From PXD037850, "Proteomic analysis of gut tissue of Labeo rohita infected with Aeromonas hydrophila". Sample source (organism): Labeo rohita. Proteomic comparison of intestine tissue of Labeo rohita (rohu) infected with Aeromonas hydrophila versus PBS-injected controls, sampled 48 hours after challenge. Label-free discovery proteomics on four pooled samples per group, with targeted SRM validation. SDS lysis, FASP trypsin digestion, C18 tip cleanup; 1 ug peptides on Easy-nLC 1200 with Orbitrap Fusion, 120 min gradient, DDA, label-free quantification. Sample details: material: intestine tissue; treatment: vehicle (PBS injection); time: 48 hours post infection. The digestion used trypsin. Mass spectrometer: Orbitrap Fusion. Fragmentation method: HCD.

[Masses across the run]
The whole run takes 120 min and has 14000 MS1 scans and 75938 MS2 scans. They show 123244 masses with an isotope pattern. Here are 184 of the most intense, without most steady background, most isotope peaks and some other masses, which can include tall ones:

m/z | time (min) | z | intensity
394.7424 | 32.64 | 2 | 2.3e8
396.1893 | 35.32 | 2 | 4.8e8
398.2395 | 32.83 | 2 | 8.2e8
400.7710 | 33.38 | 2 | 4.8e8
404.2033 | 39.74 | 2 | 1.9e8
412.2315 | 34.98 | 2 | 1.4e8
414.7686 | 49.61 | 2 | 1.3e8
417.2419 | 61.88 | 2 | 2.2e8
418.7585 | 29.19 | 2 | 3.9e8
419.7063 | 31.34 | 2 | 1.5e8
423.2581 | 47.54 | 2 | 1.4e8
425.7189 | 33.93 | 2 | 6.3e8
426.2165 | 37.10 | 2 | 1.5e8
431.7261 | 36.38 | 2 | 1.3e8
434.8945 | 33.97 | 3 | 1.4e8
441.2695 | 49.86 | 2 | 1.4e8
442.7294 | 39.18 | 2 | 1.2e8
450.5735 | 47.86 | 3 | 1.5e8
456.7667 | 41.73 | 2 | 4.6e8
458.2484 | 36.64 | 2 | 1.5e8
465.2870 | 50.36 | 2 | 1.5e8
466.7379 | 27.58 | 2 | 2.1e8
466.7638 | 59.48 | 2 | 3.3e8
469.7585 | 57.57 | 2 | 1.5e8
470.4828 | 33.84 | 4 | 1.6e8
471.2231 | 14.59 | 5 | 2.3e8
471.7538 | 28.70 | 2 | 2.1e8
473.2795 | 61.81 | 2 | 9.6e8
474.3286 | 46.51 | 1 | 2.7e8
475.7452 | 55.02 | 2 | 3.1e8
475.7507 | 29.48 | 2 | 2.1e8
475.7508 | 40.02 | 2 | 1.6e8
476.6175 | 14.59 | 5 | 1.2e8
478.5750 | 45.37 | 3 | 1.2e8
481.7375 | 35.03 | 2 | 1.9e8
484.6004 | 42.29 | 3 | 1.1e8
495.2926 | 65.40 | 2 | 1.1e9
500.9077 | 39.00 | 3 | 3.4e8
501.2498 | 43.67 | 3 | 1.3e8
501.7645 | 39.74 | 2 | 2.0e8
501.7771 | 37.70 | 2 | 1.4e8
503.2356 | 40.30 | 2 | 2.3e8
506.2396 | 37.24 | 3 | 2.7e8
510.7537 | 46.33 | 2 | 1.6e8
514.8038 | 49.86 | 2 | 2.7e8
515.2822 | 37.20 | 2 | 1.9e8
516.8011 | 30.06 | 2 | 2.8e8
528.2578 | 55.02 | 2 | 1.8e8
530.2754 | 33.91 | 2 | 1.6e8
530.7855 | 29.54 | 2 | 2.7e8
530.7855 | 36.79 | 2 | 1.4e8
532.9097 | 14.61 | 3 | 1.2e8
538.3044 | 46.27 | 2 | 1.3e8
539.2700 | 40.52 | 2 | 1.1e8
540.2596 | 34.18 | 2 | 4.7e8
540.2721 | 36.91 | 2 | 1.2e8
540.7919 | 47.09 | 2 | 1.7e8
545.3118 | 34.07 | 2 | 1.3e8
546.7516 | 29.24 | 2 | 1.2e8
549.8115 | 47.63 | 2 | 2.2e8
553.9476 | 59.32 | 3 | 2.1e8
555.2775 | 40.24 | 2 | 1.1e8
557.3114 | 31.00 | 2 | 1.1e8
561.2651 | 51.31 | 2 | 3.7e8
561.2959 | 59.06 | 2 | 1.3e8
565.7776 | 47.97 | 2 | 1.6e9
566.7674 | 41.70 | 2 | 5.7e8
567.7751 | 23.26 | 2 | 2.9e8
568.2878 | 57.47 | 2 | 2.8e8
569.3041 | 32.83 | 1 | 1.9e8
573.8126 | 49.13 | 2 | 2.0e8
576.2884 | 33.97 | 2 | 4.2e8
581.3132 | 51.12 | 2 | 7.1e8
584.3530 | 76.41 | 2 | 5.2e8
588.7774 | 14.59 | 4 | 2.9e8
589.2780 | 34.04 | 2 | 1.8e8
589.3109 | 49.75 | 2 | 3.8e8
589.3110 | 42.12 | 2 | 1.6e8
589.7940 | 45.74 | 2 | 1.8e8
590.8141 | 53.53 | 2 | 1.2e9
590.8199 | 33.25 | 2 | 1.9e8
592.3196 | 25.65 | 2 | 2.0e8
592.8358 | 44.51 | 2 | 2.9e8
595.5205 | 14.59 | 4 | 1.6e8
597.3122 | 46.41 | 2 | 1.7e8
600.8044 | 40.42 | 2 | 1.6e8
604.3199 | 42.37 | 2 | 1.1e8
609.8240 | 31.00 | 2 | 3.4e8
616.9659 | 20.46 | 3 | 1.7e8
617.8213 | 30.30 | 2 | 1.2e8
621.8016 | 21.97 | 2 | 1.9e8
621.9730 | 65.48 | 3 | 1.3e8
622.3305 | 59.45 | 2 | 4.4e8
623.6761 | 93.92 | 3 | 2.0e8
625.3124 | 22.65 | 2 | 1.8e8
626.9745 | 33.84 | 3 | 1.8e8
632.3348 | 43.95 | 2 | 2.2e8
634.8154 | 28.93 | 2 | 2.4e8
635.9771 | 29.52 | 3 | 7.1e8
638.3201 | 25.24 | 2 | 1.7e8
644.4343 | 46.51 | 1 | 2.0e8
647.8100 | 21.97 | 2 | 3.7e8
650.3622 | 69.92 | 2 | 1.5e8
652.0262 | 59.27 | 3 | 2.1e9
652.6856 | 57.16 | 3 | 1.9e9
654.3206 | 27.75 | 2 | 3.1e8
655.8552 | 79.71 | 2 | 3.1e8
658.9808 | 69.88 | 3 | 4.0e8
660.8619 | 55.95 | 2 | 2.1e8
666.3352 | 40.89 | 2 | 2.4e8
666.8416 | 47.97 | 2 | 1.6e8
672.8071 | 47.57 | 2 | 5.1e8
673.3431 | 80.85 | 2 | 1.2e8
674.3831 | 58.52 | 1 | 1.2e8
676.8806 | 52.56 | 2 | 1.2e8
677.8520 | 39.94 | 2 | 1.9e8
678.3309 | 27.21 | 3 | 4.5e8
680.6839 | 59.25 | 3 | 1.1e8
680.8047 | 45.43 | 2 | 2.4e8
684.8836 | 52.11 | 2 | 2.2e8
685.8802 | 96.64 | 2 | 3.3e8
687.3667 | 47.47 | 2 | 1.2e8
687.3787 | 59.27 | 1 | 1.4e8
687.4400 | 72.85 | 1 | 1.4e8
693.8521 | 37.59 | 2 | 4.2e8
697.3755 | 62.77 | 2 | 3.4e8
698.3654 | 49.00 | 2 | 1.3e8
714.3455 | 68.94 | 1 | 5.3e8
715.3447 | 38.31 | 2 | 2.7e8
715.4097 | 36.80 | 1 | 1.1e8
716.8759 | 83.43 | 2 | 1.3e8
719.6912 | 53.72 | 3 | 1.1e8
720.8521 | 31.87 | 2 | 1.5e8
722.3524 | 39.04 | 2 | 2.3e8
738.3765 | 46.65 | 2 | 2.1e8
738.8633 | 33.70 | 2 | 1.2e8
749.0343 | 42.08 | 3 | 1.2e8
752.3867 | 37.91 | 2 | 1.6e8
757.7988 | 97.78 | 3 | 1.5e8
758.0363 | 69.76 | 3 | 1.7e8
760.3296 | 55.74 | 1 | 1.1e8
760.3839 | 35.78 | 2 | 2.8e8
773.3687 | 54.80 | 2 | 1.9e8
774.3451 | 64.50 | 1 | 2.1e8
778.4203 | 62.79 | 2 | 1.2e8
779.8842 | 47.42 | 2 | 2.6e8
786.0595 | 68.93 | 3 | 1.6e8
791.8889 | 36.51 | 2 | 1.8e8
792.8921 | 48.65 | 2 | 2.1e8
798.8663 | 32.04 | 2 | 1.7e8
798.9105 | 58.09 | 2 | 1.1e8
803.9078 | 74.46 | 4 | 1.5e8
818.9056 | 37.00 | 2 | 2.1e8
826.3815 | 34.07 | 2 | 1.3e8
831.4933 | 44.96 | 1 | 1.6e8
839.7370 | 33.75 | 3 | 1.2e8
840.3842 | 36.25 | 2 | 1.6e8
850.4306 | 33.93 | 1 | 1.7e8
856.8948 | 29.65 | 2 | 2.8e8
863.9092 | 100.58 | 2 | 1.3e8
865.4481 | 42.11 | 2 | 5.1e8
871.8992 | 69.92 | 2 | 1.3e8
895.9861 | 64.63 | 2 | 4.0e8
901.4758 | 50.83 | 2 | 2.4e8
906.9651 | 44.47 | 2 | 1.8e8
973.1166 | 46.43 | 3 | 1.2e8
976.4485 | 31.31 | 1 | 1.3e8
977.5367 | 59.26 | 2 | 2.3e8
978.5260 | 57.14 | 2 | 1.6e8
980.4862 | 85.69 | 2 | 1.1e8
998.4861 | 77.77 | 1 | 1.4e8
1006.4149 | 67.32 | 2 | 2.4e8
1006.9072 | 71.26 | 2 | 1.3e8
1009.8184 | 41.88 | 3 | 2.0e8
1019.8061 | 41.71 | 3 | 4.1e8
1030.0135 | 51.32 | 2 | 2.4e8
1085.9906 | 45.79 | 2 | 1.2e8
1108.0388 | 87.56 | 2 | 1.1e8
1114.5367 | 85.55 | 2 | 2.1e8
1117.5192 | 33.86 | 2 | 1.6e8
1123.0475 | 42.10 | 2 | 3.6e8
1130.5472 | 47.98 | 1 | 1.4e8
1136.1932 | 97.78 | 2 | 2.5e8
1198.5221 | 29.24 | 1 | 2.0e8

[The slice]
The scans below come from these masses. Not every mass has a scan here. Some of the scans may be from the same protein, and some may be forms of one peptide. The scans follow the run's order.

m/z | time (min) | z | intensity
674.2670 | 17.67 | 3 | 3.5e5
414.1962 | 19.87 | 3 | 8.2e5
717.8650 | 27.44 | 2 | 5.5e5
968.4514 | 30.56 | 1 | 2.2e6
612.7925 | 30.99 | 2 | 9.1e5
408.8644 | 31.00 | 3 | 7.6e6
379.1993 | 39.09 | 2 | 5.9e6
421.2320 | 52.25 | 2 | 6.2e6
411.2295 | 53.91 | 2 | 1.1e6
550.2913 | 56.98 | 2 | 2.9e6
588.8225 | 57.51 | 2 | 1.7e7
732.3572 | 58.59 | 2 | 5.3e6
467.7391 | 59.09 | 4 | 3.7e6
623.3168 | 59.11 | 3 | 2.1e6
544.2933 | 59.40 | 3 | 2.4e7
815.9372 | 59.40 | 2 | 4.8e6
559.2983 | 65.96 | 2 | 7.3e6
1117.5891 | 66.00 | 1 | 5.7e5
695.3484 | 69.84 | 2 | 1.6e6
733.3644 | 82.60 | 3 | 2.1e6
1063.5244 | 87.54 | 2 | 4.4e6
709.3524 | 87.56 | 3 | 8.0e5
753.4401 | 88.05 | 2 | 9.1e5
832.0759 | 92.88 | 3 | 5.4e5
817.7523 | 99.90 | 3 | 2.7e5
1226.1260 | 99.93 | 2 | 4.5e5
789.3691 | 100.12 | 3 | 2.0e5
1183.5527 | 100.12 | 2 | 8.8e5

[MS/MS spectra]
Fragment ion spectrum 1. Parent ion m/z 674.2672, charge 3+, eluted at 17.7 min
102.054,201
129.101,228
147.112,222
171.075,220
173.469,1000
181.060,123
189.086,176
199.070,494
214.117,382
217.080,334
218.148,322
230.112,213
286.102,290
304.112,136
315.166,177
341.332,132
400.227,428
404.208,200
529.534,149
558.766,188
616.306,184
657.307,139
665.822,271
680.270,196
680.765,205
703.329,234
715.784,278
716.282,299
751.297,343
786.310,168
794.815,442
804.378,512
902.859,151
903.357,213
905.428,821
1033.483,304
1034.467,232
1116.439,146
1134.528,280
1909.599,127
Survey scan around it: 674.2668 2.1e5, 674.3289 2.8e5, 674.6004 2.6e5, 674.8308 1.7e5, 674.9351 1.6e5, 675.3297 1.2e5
Assigned peaks: -
Candidate peptides: unknown

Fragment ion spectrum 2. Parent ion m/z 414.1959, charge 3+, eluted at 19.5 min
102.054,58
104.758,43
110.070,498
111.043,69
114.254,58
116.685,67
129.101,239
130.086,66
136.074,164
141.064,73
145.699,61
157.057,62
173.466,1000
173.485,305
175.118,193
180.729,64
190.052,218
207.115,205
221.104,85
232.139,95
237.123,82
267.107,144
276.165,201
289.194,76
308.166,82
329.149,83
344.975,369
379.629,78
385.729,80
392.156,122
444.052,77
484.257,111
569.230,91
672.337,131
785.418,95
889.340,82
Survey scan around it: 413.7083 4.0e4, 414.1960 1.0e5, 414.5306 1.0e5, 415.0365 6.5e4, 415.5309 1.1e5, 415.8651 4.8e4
Assigned peaks: H immonium = 110.070; b1 = 190.052; y3++ = 207.115; y2 = 276.165; y1 = 175.118; y6 = 672.337; b3-CH4SO = 392.156; y4 = 484.257; y7 = 785.418; b4 = 569.230; y8+++ = 308.166; E immonium = 102.054
Candidate peptides:
#1 [+42.0106]-M[+15.9949]EHLSTAHTR (prob. 0.99)
Protein: Serpin B6 (H4Q32_019823, A0ABQ8LG51)

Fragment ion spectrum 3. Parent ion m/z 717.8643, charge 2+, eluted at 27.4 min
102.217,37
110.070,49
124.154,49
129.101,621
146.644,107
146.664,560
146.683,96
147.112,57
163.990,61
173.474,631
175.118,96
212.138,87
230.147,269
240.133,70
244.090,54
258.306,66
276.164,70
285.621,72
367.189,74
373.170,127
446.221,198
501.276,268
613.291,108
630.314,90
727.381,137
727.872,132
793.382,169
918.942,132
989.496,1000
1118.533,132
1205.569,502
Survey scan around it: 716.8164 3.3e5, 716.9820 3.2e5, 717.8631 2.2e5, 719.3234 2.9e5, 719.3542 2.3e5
Assigned peaks: y9 = 989.496; y11 = 1205.569; b2 = 230.147; y5 = 501.276; b4 = 446.221; y7 = 793.382; y10 = 1118.533; y6-NH3 = 613.291; y1 = 175.118; y6 = 630.314; b2-H2O = 212.138
Candidate peptides:
#1 TKSEPVYEPATGR (prob. 0.99)
Protein: 4-trimethylaminobutyraldehyde dehydrogenase B (H4Q32_003705, A0ABQ8MWQ6)

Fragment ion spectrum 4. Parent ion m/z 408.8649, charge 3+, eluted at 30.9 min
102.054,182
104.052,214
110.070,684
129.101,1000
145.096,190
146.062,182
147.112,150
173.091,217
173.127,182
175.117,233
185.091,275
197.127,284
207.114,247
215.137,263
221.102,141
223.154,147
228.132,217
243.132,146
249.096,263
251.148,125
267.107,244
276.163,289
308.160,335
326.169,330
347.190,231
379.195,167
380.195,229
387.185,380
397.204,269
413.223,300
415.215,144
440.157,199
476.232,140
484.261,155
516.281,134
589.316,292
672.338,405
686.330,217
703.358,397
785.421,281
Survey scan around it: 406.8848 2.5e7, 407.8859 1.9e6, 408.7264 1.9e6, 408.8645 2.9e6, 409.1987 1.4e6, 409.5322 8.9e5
Compared with scan 2, the neutral mass is about 15.99 Da lighter. The peaks in common include that scan's y1, y2, y3++, y4, y6 and y7.
Assigned peaks: H immonium = 110.070; y6 = 672.338; y3 = 413.223; y2 = 276.163; y7 = 785.421; y3++ = 207.114; y1 = 175.117; M immonium = 104.052; b3 = 440.157; E immonium = 102.054; a1 = 146.062; y4 = 484.261
Candidate peptides:
#1 [+42.0106]-MEHLSTAHTR (prob. 0.99)
Protein: Serpin B6 (H4Q32_019823, A0ABQ8LG51)

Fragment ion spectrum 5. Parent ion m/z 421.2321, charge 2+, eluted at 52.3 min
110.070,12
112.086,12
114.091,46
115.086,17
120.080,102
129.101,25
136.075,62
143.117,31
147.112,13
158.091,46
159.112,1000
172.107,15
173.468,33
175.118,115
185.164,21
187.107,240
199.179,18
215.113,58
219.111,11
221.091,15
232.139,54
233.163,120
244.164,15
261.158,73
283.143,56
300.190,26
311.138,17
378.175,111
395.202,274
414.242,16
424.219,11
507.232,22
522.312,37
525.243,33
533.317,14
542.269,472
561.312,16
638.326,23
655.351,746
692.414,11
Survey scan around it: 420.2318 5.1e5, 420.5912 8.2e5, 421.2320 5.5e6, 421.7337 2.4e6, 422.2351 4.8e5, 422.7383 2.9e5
Assigned peaks: a2 = 159.112; y5 = 655.351; y4 = 542.269; y3 = 395.202; b2 = 187.107; int. LF-CO = 233.163; y1 = 175.118; y3-NH3 = 378.175; F immonium = 120.080; int. LF = 261.158; Y immonium = 136.075; y2-NH3 = 215.113; int. FY-CO = 283.143; y2 = 232.139; y1-NH3 = 158.091; y4-NH3 = 525.243; b3 = 300.190; y5-NH3 = 638.326; int. FY = 311.138; int. YG = 221.091; R-NH3 immonium = 112.086; int. LFY = 424.219
Candidate peptides:
#1 SVLFYGR (prob. 0.80)
Protein: Serpin B6 (H4Q32_019823, A0ABQ8LG51), if the peptide is right

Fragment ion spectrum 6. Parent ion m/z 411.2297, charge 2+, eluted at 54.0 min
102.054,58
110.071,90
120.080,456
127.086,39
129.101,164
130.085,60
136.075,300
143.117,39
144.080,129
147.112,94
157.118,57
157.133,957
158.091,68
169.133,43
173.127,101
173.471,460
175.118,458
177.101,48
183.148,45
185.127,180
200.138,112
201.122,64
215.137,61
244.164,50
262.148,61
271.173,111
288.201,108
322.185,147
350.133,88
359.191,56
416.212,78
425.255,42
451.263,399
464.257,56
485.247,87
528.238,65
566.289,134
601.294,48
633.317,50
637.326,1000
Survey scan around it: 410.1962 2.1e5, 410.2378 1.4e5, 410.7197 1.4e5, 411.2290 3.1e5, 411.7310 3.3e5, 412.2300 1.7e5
Assigned peaks: y5 = 637.326; a2 = 157.133; y1 = 175.118; y3 = 451.263; Y immonium = 136.075; b2 = 185.127; y4 = 566.289; y2-NH3 = 271.173; y2 = 288.201; int. ADY = 350.133; y1-NH3 = 158.091
Candidate peptides:
#1 AIADYLR (prob. 0.85)
Protein: Lissencephaly-1-like protein (ROHU_009802, A0A498M112)

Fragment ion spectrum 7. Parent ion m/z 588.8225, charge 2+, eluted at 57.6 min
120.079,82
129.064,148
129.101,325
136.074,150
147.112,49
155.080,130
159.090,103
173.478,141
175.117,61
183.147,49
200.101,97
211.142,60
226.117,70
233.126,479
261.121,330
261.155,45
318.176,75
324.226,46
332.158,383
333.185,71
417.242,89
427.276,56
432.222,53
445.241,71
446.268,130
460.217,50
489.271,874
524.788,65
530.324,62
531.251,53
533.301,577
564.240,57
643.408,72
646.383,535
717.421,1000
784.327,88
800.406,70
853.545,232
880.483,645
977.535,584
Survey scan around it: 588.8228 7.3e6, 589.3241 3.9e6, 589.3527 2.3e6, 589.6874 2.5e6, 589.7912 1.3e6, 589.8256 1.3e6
Assigned peaks: y7 = 717.421; y9++ = 489.271; y8 = 880.483; y9 = 977.535; y5 = 533.301; y6 = 646.383; int. PY-CO = 233.126; int. APY = 332.158; int. PY = 261.121; Y immonium = 136.074; b2 = 129.064; y4 = 446.268; b3 = 200.101; y3 = 333.185; int. PYAL = 445.241; int. GAP = 226.117; y10++ = 524.788; y1 = 175.117; b6 = 531.251; a5 = 432.222; b5 = 460.217
Candidate peptides:
#1 AGAPYALSLASR (prob. 0.99)
Protein: Serpin B6 (H4Q32_019823, A0ABQ8LG51)

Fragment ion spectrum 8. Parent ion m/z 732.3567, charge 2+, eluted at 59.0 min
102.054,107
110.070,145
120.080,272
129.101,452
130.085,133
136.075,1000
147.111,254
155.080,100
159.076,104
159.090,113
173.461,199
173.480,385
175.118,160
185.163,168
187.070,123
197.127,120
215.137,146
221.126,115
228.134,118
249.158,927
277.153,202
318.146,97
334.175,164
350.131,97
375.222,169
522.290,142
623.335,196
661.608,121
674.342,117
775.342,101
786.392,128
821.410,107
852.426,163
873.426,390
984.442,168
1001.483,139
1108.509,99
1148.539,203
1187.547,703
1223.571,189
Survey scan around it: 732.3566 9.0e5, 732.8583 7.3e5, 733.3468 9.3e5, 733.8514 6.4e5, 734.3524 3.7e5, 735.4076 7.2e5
Assigned peaks: Y immonium = 136.075; a2 = 249.158; y10 = 1187.547; y1-H2O = 129.101; y7 = 873.426; F immonium = 120.080; y1 = 147.111; b2 = 277.153; y5 = 623.335; y3 = 375.222; b3 = 334.175; y4 = 522.290; y8 = 1001.483; y1-NH3 = 130.085; y6 = 786.392; int. GE = 187.070; E immonium = 102.054; int. GE-CO = 159.076; int. YGE = 350.131
Candidate peptides:
#1 LYGEQSYTFVEK (prob. 0.99)
Protein: Serpin B6 (H4Q32_019823, A0ABQ8LG51)

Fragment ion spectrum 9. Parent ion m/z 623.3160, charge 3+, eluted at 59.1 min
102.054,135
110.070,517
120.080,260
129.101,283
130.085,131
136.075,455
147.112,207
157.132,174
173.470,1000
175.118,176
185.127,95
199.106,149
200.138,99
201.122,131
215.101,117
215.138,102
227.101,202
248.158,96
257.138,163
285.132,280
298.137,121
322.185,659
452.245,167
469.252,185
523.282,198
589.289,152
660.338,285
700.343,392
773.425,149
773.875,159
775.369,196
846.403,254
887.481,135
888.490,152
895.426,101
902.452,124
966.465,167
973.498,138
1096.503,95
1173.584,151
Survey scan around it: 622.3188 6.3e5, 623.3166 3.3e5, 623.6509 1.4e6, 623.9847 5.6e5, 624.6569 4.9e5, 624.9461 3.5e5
Assigned peaks: b3 = 322.185; H immonium = 110.070; y13++ = 700.343; y6 = 660.338; y1-H2O = 129.101; int. HF = 285.132; F immonium = 120.080; y1 = 147.112; int. PE = 227.101; y5 = 523.282; b4 = 469.252; a2 = 157.132; y4 = 452.245; b9 = 966.465; int. HF-CO = 257.138; y14++ = 773.875; y11 = 1173.584; int. PE-CO = 199.106; y7 = 773.425; y9 = 973.498; E immonium = 102.054; y1-NH3 = 130.085; int. PEA = 298.137; b8 = 895.426; y2 = 248.158; b2 = 185.127
Candidate peptides:
#1 ALHFPEAEAEIHAGFTK (prob. 0.99)
Protein: Serpin B6 (H4Q32_019823, A0ABQ8LG51)

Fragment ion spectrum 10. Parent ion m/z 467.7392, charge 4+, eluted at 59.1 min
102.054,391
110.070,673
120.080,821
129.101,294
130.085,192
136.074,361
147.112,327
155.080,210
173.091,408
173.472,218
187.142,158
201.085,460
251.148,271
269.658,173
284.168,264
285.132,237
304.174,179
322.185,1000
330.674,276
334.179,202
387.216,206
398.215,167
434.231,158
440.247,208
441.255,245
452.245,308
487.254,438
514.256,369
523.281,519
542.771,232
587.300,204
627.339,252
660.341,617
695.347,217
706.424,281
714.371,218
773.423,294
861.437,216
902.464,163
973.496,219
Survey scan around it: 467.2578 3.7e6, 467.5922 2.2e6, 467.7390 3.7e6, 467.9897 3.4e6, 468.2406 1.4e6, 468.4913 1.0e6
The same neutral mass as scan 9, at another charge and at about the same time. The peaks in common include that scan's b3, y1, y4, y5, y6, y7 and y9.
Assigned peaks: b3 = 322.185; F immonium = 120.080; H immonium = 110.070; y6 = 660.341; y5 = 523.281; int. EA = 201.085; y9++ = 487.254; int. EA-CO = 173.091; E immonium = 102.054; y1 = 147.112; y4 = 452.245; y1-H2O = 129.101; y7 = 773.423; y6++ = 330.674; int. LH = 251.148; int. HF = 285.132; y10-H2O++ = 542.771; y9 = 973.496; b6 = 695.347; y7++ = 387.216; y1-NH3 = 130.085; b3-H2O = 304.174; int. LHF = 398.215; y8 = 902.464
Candidate peptides:
#1 ALHFPEAEAEIHAGFTK (prob. 0.99)
Protein: Serpin B6 (H4Q32_019823, A0ABQ8LG51)
Probably co-isolated: VPTLQFSLTEHK, charge 3, m/z 467.26; its peaks: y2 = 284.168; y4 = 514.256; y5 = 627.339; y6 = 714.371; y7 = 861.437

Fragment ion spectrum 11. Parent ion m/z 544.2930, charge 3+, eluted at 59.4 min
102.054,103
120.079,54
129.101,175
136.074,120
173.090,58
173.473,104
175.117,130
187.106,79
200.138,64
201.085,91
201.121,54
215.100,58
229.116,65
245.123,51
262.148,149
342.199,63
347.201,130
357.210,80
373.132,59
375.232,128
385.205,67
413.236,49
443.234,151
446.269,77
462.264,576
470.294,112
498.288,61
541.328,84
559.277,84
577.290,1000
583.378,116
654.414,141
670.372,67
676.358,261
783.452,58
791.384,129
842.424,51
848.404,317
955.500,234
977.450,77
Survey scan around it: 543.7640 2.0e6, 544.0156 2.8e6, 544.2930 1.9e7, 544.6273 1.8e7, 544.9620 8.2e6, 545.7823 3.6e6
Assigned peaks: y5 = 577.290; y4 = 462.264; y8 = 848.404; y6 = 676.358; b9 = 955.500; y2 = 262.148; b6 = 654.414; y1 = 175.117; y7 = 791.384; y3 = 375.232; b5 = 583.378; b4 = 470.294; E immonium = 102.054; int. AE = 201.085; y5-H2O = 559.277; b3 = 357.210; int. DV-CO = 187.106; y9 = 977.450; int. DL = 229.116; int. DLL = 342.199; int. AEGD = 373.132; int. AE-CO = 173.090; int. DV = 215.100; b7 = 783.452; int. SL = 201.121; y2-NH3 = 245.123; int. DLLA = 413.236
Candidate peptides:
#1 IKDLLAEGDVDSLSR (prob. 0.98)
Protein: Serpin B6 (H4Q32_019823, A0ABQ8LG51)

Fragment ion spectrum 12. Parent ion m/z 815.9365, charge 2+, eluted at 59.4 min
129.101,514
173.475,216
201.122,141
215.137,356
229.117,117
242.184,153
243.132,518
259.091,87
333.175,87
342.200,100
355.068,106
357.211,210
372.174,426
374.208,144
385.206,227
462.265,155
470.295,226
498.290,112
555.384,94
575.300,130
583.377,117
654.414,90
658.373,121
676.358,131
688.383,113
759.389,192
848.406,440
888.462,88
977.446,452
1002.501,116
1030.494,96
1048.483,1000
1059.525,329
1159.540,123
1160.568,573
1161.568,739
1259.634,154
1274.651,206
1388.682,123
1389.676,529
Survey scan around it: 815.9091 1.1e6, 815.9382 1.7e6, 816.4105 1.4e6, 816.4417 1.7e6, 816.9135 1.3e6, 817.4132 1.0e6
Same neutral mass as scan 11, in a different charge state and at about the same time. Shared peaks include scan 11's b3, b4, b5, b6, y4, y6, y8 and y9.
Assigned peaks: y10 = 1048.483; y11 = 1161.568; y13 = 1389.676; y9 = 977.446; y8 = 848.406; b4 = 470.295; b3 = 357.211; y12 = 1274.651; y14++ = 759.389; y4 = 462.265; b2 = 242.184; int. SL = 201.122; y6 = 676.358; int. DL = 229.117; b5 = 583.377; int. DLL = 342.200; a5 = 555.384; b6 = 654.414
Candidate peptides:
#1 IKDLLAEGDVDSLSR (prob. 0.99)
Protein: Serpin B6 (H4Q32_019823, A0ABQ8LG51)
Probably co-isolated: LEEVTGNAELLEEGK, charge 2, m/z 815.91; its peaks: b2 = 243.132; y3 = 333.175; b3 = 372.174; y5 = 575.300; y6 = 688.383; y8 = 888.462; y9 = 1002.501; y10 = 1059.525; y11 = 1160.568; y12 = 1259.634; y13 = 1388.682

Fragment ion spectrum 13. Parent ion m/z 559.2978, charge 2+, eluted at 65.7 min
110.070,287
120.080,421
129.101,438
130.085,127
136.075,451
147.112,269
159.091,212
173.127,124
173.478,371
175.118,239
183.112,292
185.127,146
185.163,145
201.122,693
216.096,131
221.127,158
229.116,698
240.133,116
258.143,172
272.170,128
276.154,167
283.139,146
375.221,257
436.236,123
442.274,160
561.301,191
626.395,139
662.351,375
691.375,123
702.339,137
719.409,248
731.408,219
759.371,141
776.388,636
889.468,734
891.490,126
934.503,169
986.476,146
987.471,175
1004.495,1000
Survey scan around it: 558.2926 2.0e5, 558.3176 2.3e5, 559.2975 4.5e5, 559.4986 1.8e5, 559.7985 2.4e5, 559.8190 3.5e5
Assigned peaks: y8 = 1004.495; y7 = 889.468; b2 = 229.116; a2 = 201.122; y6 = 776.388; y1-H2O = 129.101; y5 = 662.351; y1 = 147.112; y3 = 375.221; W immonium = 159.091; y4 = 561.301; y8-NH3 = 987.471; y2-H2O = 258.143; y2 = 276.154; y8-H2O = 986.476; y6-NH3 = 759.371; int. NT = 216.096; y1-NH3 = 130.085; y7-H2O++ = 436.236
Candidate peptides:
#1 IDINTWVEK (prob. 0.99)
Protein: Serpin B6 (H4Q32_019823, A0ABQ8LG51)

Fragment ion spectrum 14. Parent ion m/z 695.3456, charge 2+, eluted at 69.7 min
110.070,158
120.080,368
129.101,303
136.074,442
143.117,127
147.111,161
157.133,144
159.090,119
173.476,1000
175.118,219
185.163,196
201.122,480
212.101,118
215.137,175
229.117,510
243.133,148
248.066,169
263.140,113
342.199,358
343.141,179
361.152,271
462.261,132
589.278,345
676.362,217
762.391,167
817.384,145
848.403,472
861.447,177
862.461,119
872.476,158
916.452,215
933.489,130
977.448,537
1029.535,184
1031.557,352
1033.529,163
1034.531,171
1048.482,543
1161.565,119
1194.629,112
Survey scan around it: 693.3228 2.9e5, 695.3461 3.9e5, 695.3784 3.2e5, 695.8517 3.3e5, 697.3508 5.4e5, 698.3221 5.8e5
Against scan 11, this peptide measures about 241.18 Da lighter. The peaks in common include that scan's y1, y4, y6, y8 and y9. Moved by the same mass: scan 11's b4 to 229.117 (b2 here), b5 to 342.199 (b3 here).
Assigned peaks: y10 = 1048.482; y9 = 977.448; b2 = 229.117; a2 = 201.122; y8 = 848.403; b3 = 342.199; y1 = 175.118; y6 = 676.362; y4 = 462.261; y11 = 1161.565
Candidate peptides:
#1 DLLAEGDVDSLSR (prob. 0.99)
Protein: Serpin B6 (H4Q32_019823, A0ABQ8LG51)

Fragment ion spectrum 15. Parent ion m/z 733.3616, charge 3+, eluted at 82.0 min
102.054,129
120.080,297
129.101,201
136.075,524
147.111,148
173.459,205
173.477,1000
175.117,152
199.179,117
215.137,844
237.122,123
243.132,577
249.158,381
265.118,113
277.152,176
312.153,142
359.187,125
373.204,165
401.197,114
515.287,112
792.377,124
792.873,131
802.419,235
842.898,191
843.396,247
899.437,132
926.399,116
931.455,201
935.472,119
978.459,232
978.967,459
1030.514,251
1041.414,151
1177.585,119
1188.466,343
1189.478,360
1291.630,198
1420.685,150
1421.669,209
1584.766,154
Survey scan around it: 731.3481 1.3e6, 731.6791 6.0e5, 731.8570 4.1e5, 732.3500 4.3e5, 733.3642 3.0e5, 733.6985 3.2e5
Assigned peaks: a2 = 215.137; b2 = 243.132; Y immonium = 136.075; y16++ M+1 = 978.967; F immonium = 120.080; y8 = 1030.514; y13++ M+1 = 843.396; y6 = 802.419; y16++ = 978.459; y7 = 931.455; y1-H2O = 129.101; y10 = 1291.630; y13++ = 842.898; a4 = 373.204; y11 = 1420.685; y1 = 147.111; b3-H2O = 312.153; y14++ = 899.437; y12++ M+1 = 792.873; E immonium = 102.054; y3 = 359.187; y12++ = 792.377; int. TY-CO = 237.122; y9 = 1177.585; b4 = 401.197; int. TY = 265.118; y4 = 515.287
Candidate peptides:
#1 LESALTYENFVEWTRPDK (prob. 0.99)
Protein: Serpin B6 (H4Q32_019823, A0ABQ8LG51)

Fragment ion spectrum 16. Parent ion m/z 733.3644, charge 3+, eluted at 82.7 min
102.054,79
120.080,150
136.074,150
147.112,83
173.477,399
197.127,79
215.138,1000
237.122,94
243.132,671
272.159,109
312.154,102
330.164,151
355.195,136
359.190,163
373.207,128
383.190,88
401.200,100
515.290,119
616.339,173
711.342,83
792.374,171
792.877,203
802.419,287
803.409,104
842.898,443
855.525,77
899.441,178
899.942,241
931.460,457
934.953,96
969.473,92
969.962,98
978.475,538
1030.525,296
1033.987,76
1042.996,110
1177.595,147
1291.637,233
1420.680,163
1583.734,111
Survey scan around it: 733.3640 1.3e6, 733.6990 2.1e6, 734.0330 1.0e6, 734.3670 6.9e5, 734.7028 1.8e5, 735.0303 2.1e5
Same precursor as scan 15. Shared peaks include scan 15's y8, y9, y10, y11, y12++, y13++, y14++ and y16++.
Assigned peaks: a2 = 215.138; b2 = 243.132; y16++ = 978.475; y7 = 931.460; y13++ = 842.898; y8 = 1030.525; y6 = 802.419; y14++ M+1 = 899.942; y10 = 1291.637; y12++ M+1 = 792.877; y14++ = 899.441; y5 = 616.339; y12++ = 792.374; y3 = 359.190; y11 = 1420.680; b3 = 330.164; F immonium = 120.080; Y immonium = 136.074; y9 = 1177.595; a4 = 373.207; y4 = 515.290; y12 = 1583.734; y17++ = 1042.996; int. SAL = 272.159; b3-H2O = 312.154; b4 = 401.200; y16-NH3++ = 969.962; y15++ = 934.953; y16-H2O++ = 969.473; b4-H2O = 383.190; y1 = 147.112; E immonium = 102.054; y17-H2O++ = 1033.987
Candidate peptides:
#1 LESALTYENFVEWTRPDK (prob. 0.99)
Protein: Serpin B6 (H4Q32_019823, A0ABQ8LG51)

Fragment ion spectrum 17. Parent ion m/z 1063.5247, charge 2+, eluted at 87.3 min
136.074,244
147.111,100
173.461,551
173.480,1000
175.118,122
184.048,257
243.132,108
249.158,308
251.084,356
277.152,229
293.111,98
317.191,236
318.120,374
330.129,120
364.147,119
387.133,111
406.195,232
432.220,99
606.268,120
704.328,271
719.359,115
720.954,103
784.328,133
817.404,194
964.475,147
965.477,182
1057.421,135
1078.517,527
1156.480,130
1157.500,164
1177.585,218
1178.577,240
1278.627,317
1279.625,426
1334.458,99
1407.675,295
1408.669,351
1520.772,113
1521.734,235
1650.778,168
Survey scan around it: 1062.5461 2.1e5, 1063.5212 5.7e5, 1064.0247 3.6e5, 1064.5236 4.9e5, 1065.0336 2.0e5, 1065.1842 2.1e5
Assigned peaks: y10 = 1078.517; y12 M+1 = 1279.625; y13 M+1 = 1408.669; y12 = 1278.627; a2 = 249.158; y13 = 1407.675; y7 = 704.328; Y immonium = 136.074; y3 = 317.191; b3 = 406.195; b2 = 277.152; y11 = 1177.585; y8 = 817.404; y9 = 964.475; y1 = 175.118; int. EAE = 330.129; b5 = 606.268; int. YEA = 364.147; b6 = 719.359; y14 = 1520.772; int. EL = 243.132; y4 = 432.220; int. YE = 293.111
Candidate peptides:
#1 LYEAELETVNFISNADAAR (prob. 0.99)
Protein: Serpin B6 (H4Q32_019823, A0ABQ8LG51)

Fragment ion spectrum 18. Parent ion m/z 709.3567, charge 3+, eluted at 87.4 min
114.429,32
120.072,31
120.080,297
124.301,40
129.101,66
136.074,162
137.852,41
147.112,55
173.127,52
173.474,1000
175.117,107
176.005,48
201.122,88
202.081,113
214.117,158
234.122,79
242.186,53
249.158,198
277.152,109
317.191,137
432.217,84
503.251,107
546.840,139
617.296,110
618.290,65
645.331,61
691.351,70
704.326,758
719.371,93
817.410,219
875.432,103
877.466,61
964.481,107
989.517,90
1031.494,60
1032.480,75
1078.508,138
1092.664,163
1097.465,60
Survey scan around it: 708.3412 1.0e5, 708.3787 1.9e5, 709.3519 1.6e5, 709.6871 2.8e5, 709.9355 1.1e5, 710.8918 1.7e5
The same neutral mass as scan 17, at another charge and at about the same time. Recurring here: scan 17's b2, y1, y3, y4, y7, y8, y9 and y10.
Assigned peaks: y7 = 704.326; F immonium = 120.080; y8 = 817.410; a2 = 249.158; Y immonium = 136.074; int. VN = 214.117; y10 = 1078.508; y3 = 317.191; int. SN = 202.081; y6 = 617.296; b2 = 277.152; y5 = 503.251; y9 = 964.481; y1 = 175.117; int. TV = 201.122; y4 = 432.217; int. TV-CO = 173.127
Candidate peptides:
#1 LYEAELETVNFISNADAAR (prob. 0.90)
Protein: Serpin B6 (H4Q32_019823, A0ABQ8LG51)

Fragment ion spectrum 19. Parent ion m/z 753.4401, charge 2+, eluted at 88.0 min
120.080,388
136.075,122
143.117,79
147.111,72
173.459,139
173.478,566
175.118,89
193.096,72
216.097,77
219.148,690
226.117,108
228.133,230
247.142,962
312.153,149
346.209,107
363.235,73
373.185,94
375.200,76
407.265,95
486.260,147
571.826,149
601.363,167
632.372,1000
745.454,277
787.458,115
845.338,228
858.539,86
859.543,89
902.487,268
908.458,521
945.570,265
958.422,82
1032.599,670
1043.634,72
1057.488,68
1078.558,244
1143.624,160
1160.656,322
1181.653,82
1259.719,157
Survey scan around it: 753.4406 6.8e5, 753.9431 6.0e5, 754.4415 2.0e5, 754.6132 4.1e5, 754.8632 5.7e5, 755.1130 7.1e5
Assigned peaks: y5 = 632.372; b2 = 247.142; a2 = 219.148; y9 = 1032.599; F immonium = 120.080; y10 = 1160.656; y6 = 745.454; y8 = 945.570; int. VQ = 228.133; y10-NH3 = 1143.624; y11 = 1259.719; y10-H2O++ = 571.826; int. PQ = 226.117; b3 = 346.209; y3 = 407.265; int. PQF = 373.185; y7 M+1 = 859.543; y7 = 858.539; int. QS = 216.097; int. FVQ = 375.200; y1 = 147.111
Candidate peptides:
#1 VFVQSSILPQFLK (prob. 0.99)
Protein: 4-trimethylaminobutyraldehyde dehydrogenase B (H4Q32_003705, A0ABQ8MWQ6)

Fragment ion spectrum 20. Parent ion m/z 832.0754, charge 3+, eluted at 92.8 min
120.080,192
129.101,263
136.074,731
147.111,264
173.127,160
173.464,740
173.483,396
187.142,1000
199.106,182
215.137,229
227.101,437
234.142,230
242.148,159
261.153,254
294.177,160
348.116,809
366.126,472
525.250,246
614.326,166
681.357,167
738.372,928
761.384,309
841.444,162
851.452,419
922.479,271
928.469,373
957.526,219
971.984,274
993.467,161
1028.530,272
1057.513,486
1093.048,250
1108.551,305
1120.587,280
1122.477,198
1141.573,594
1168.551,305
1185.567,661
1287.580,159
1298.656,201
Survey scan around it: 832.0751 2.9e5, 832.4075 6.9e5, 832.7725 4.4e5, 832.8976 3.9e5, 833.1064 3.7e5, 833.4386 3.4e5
Assigned peaks: y8 = 738.372; y9 = 851.452; y17++ = 761.384; y12 = 1108.551; y10 = 922.479; y1 = 147.111; y1-H2O = 129.101; F immonium = 120.080; y7 = 681.357; b5 = 614.326; y2 = 294.177; b12 = 1287.580; int. AIG = 242.148
Candidate peptides:
#1 VLC[+57.0215]QLQAC[+57.0215]GAADVDAAIGSASAAFK (prob. 0.90)
Protein: 4-trimethylaminobutyraldehyde dehydrogenase B (H4Q32_003705, A0ABQ8MWQ6)

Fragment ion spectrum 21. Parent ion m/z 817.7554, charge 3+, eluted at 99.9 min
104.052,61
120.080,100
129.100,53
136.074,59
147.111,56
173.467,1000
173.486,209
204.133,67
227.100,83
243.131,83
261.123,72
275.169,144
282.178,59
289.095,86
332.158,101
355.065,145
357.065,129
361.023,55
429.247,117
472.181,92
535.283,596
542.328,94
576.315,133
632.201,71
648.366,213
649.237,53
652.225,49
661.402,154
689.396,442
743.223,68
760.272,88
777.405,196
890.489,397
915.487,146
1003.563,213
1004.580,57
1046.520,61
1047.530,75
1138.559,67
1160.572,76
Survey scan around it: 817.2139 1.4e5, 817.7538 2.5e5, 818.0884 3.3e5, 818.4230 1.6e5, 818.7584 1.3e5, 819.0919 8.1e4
Assigned peaks: y5 = 535.283; b6 = 689.396; y8 = 890.489; y6 = 648.366; y9 = 1003.563; y7 = 777.405; a6 = 661.402; b8 = 915.487; y3 = 275.169; b5 = 576.315; b4 = 429.247; int. PYA = 332.158; F immonium = 120.080; int. PLAFI = 542.328; int. PEMN = 472.181; int. PEMNC[+57.0215]Q = 760.272; int. C[+57.0215]Q = 289.095; int. LE = 243.131; int. PE = 227.100; b10 = 1160.572; b9 M+1 = 1047.530; int. PY = 261.123; y2 = 204.133; b9 = 1046.520; M immonium = 104.052; int. PLA = 282.178; Y immonium = 136.074; y1 = 147.111; y1-H2O = 129.100
Candidate peptides:
#1 FPLAFIPEMNC[+57.0215]QILELPYAGK (prob. 0.99)
Protein: Serpin B6 (H4Q32_019823, A0ABQ8LG51)

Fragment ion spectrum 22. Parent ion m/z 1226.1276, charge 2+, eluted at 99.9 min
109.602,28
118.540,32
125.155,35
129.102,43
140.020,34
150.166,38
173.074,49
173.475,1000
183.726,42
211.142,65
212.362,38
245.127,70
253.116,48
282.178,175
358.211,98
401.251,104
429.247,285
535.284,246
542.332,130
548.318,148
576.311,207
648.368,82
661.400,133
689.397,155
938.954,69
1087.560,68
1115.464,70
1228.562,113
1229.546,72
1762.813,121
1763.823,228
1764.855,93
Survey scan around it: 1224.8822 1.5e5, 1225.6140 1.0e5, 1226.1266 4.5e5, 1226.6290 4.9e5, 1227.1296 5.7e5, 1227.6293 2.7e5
Same neutral mass as scan 21, in a different charge state and at about the same time. The peaks in common include that scan's b4, b5, b6, y5 and y6.
Assigned peaks: b4 = 429.247; y5 = 535.284; b5 = 576.311; int. PLA = 282.178; b6 = 689.397; a5 = 548.318; a6 = 661.400; int. PLAFI = 542.332; a4 = 401.251; b3 = 358.211; y6 = 648.368; b2 = 245.127; y1-H2O = 129.102
Candidate peptides:
#1 FPLAFIPEMNC[+57.0215]QILELPYAGK (prob. 0.90)
Protein: Serpin B6 (H4Q32_019823, A0ABQ8LG51)

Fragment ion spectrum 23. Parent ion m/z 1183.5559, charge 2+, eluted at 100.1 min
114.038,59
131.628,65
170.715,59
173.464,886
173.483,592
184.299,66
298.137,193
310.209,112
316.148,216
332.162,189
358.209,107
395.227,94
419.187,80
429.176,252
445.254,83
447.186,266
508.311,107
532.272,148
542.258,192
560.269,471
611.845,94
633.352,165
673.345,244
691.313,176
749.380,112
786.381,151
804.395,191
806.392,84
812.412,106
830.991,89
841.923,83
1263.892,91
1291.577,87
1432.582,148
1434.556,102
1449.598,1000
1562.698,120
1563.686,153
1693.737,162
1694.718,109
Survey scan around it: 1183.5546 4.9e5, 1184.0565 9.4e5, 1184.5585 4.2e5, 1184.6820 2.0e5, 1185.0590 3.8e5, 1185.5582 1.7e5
Assigned peaks: y13 = 1449.598; b5 = 560.269; b4 = 447.186; b4-H2O = 429.176; b6 = 673.345; b3 = 316.148; b3-H2O = 298.137; b5-H2O = 542.258; b7 = 804.395; int. LSM = 332.162; y6 = 633.352; y15 = 1693.737; b7-H2O = 786.381; y13-NH3 = 1432.582; y14 = 1562.698
Candidate peptides:
#1 DLSMLIMLPNDMEDDSTGLQK (prob. 0.90)
Protein: Serpin B6 (H4Q32_019823, A0ABQ8LG51)

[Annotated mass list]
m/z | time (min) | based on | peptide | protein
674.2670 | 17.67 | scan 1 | unknown | -
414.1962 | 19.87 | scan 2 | [+42.0106]-M[+15.9949]EHLSTAHTR | Serpin B6 (A0ABQ8LG51)
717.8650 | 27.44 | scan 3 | TKSEPVYEPATGR | 4-trimethylaminobutyraldehyde dehydrogenase B (A0ABQ8MWQ6)
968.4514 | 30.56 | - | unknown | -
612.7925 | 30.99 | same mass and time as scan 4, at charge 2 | [+42.0106]-MEHLSTAHTR | Serpin B6 (A0ABQ8LG51)
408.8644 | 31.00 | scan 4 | [+42.0106]-MEHLSTAHTR | Serpin B6 (A0ABQ8LG51)
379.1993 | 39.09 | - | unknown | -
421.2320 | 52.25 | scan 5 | SVLFYGR (uncertain) | Serpin B6 (A0ABQ8LG51), if the peptide is right
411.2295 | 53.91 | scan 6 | AIADYLR | Lissencephaly-1-like protein (A0A498M112)
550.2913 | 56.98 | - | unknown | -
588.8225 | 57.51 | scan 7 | AGAPYALSLASR | Serpin B6 (A0ABQ8LG51)
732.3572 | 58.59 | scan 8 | LYGEQSYTFVEK | Serpin B6 (A0ABQ8LG51)
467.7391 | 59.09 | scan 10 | ALHFPEAEAEIHAGFTK | Serpin B6 (A0ABQ8LG51)
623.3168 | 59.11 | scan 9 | ALHFPEAEAEIHAGFTK | Serpin B6 (A0ABQ8LG51)
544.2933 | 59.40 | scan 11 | IKDLLAEGDVDSLSR | Serpin B6 (A0ABQ8LG51)
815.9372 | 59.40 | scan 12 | IKDLLAEGDVDSLSR | Serpin B6 (A0ABQ8LG51)
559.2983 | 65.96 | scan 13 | IDINTWVEK | Serpin B6 (A0ABQ8LG51)
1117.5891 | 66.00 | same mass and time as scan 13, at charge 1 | IDINTWVEK | Serpin B6 (A0ABQ8LG51)
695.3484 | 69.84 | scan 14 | DLLAEGDVDSLSR | Serpin B6 (A0ABQ8LG51)
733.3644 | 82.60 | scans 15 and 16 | LESALTYENFVEWTRPDK | Serpin B6 (A0ABQ8LG51)
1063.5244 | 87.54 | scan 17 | LYEAELETVNFISNADAAR | Serpin B6 (A0ABQ8LG51)
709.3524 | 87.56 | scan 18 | LYEAELETVNFISNADAAR | Serpin B6 (A0ABQ8LG51)
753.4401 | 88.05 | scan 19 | VFVQSSILPQFLK | 4-trimethylaminobutyraldehyde dehydrogenase B (A0ABQ8MWQ6)
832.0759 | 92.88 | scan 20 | VLC[+57.0215]QLQAC[+57.0215]GAADVDAAIGSASAAFK | 4-trimethylaminobutyraldehyde dehydrogenase B (A0ABQ8MWQ6)
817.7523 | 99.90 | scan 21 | FPLAFIPEMNC[+57.0215]QILELPYAGK | Serpin B6 (A0ABQ8LG51)
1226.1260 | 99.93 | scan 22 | FPLAFIPEMNC[+57.0215]QILELPYAGK | Serpin B6 (A0ABQ8LG51)
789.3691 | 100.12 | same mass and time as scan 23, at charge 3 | DLSMLIMLPNDMEDDSTGLQK | Serpin B6 (A0ABQ8LG51)
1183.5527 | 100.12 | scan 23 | DLSMLIMLPNDMEDDSTGLQK | Serpin B6 (A0ABQ8LG51)

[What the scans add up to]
- Scans 2, 4, 7, 8, 9, 10, 11, 12, 13, 14, 15, 16, 17, 18, 21, 22 and 23: 11 peptides of Serpin B6 (H4Q32_019823, A0ABQ8LG51). These scans cover residues 12-21, 68-84, 92-115, 123-150, 156-170 and 216-275 of its 391 residues. Scan 5 may belong here too.
- Scans 3, 19 and 20: 3 peptides of 4-trimethylaminobutyraldehyde dehydrogenase B (H4Q32_003705, A0ABQ8MWQ6). These scans cover residues 50-87 and 318-330 of its 518 residues.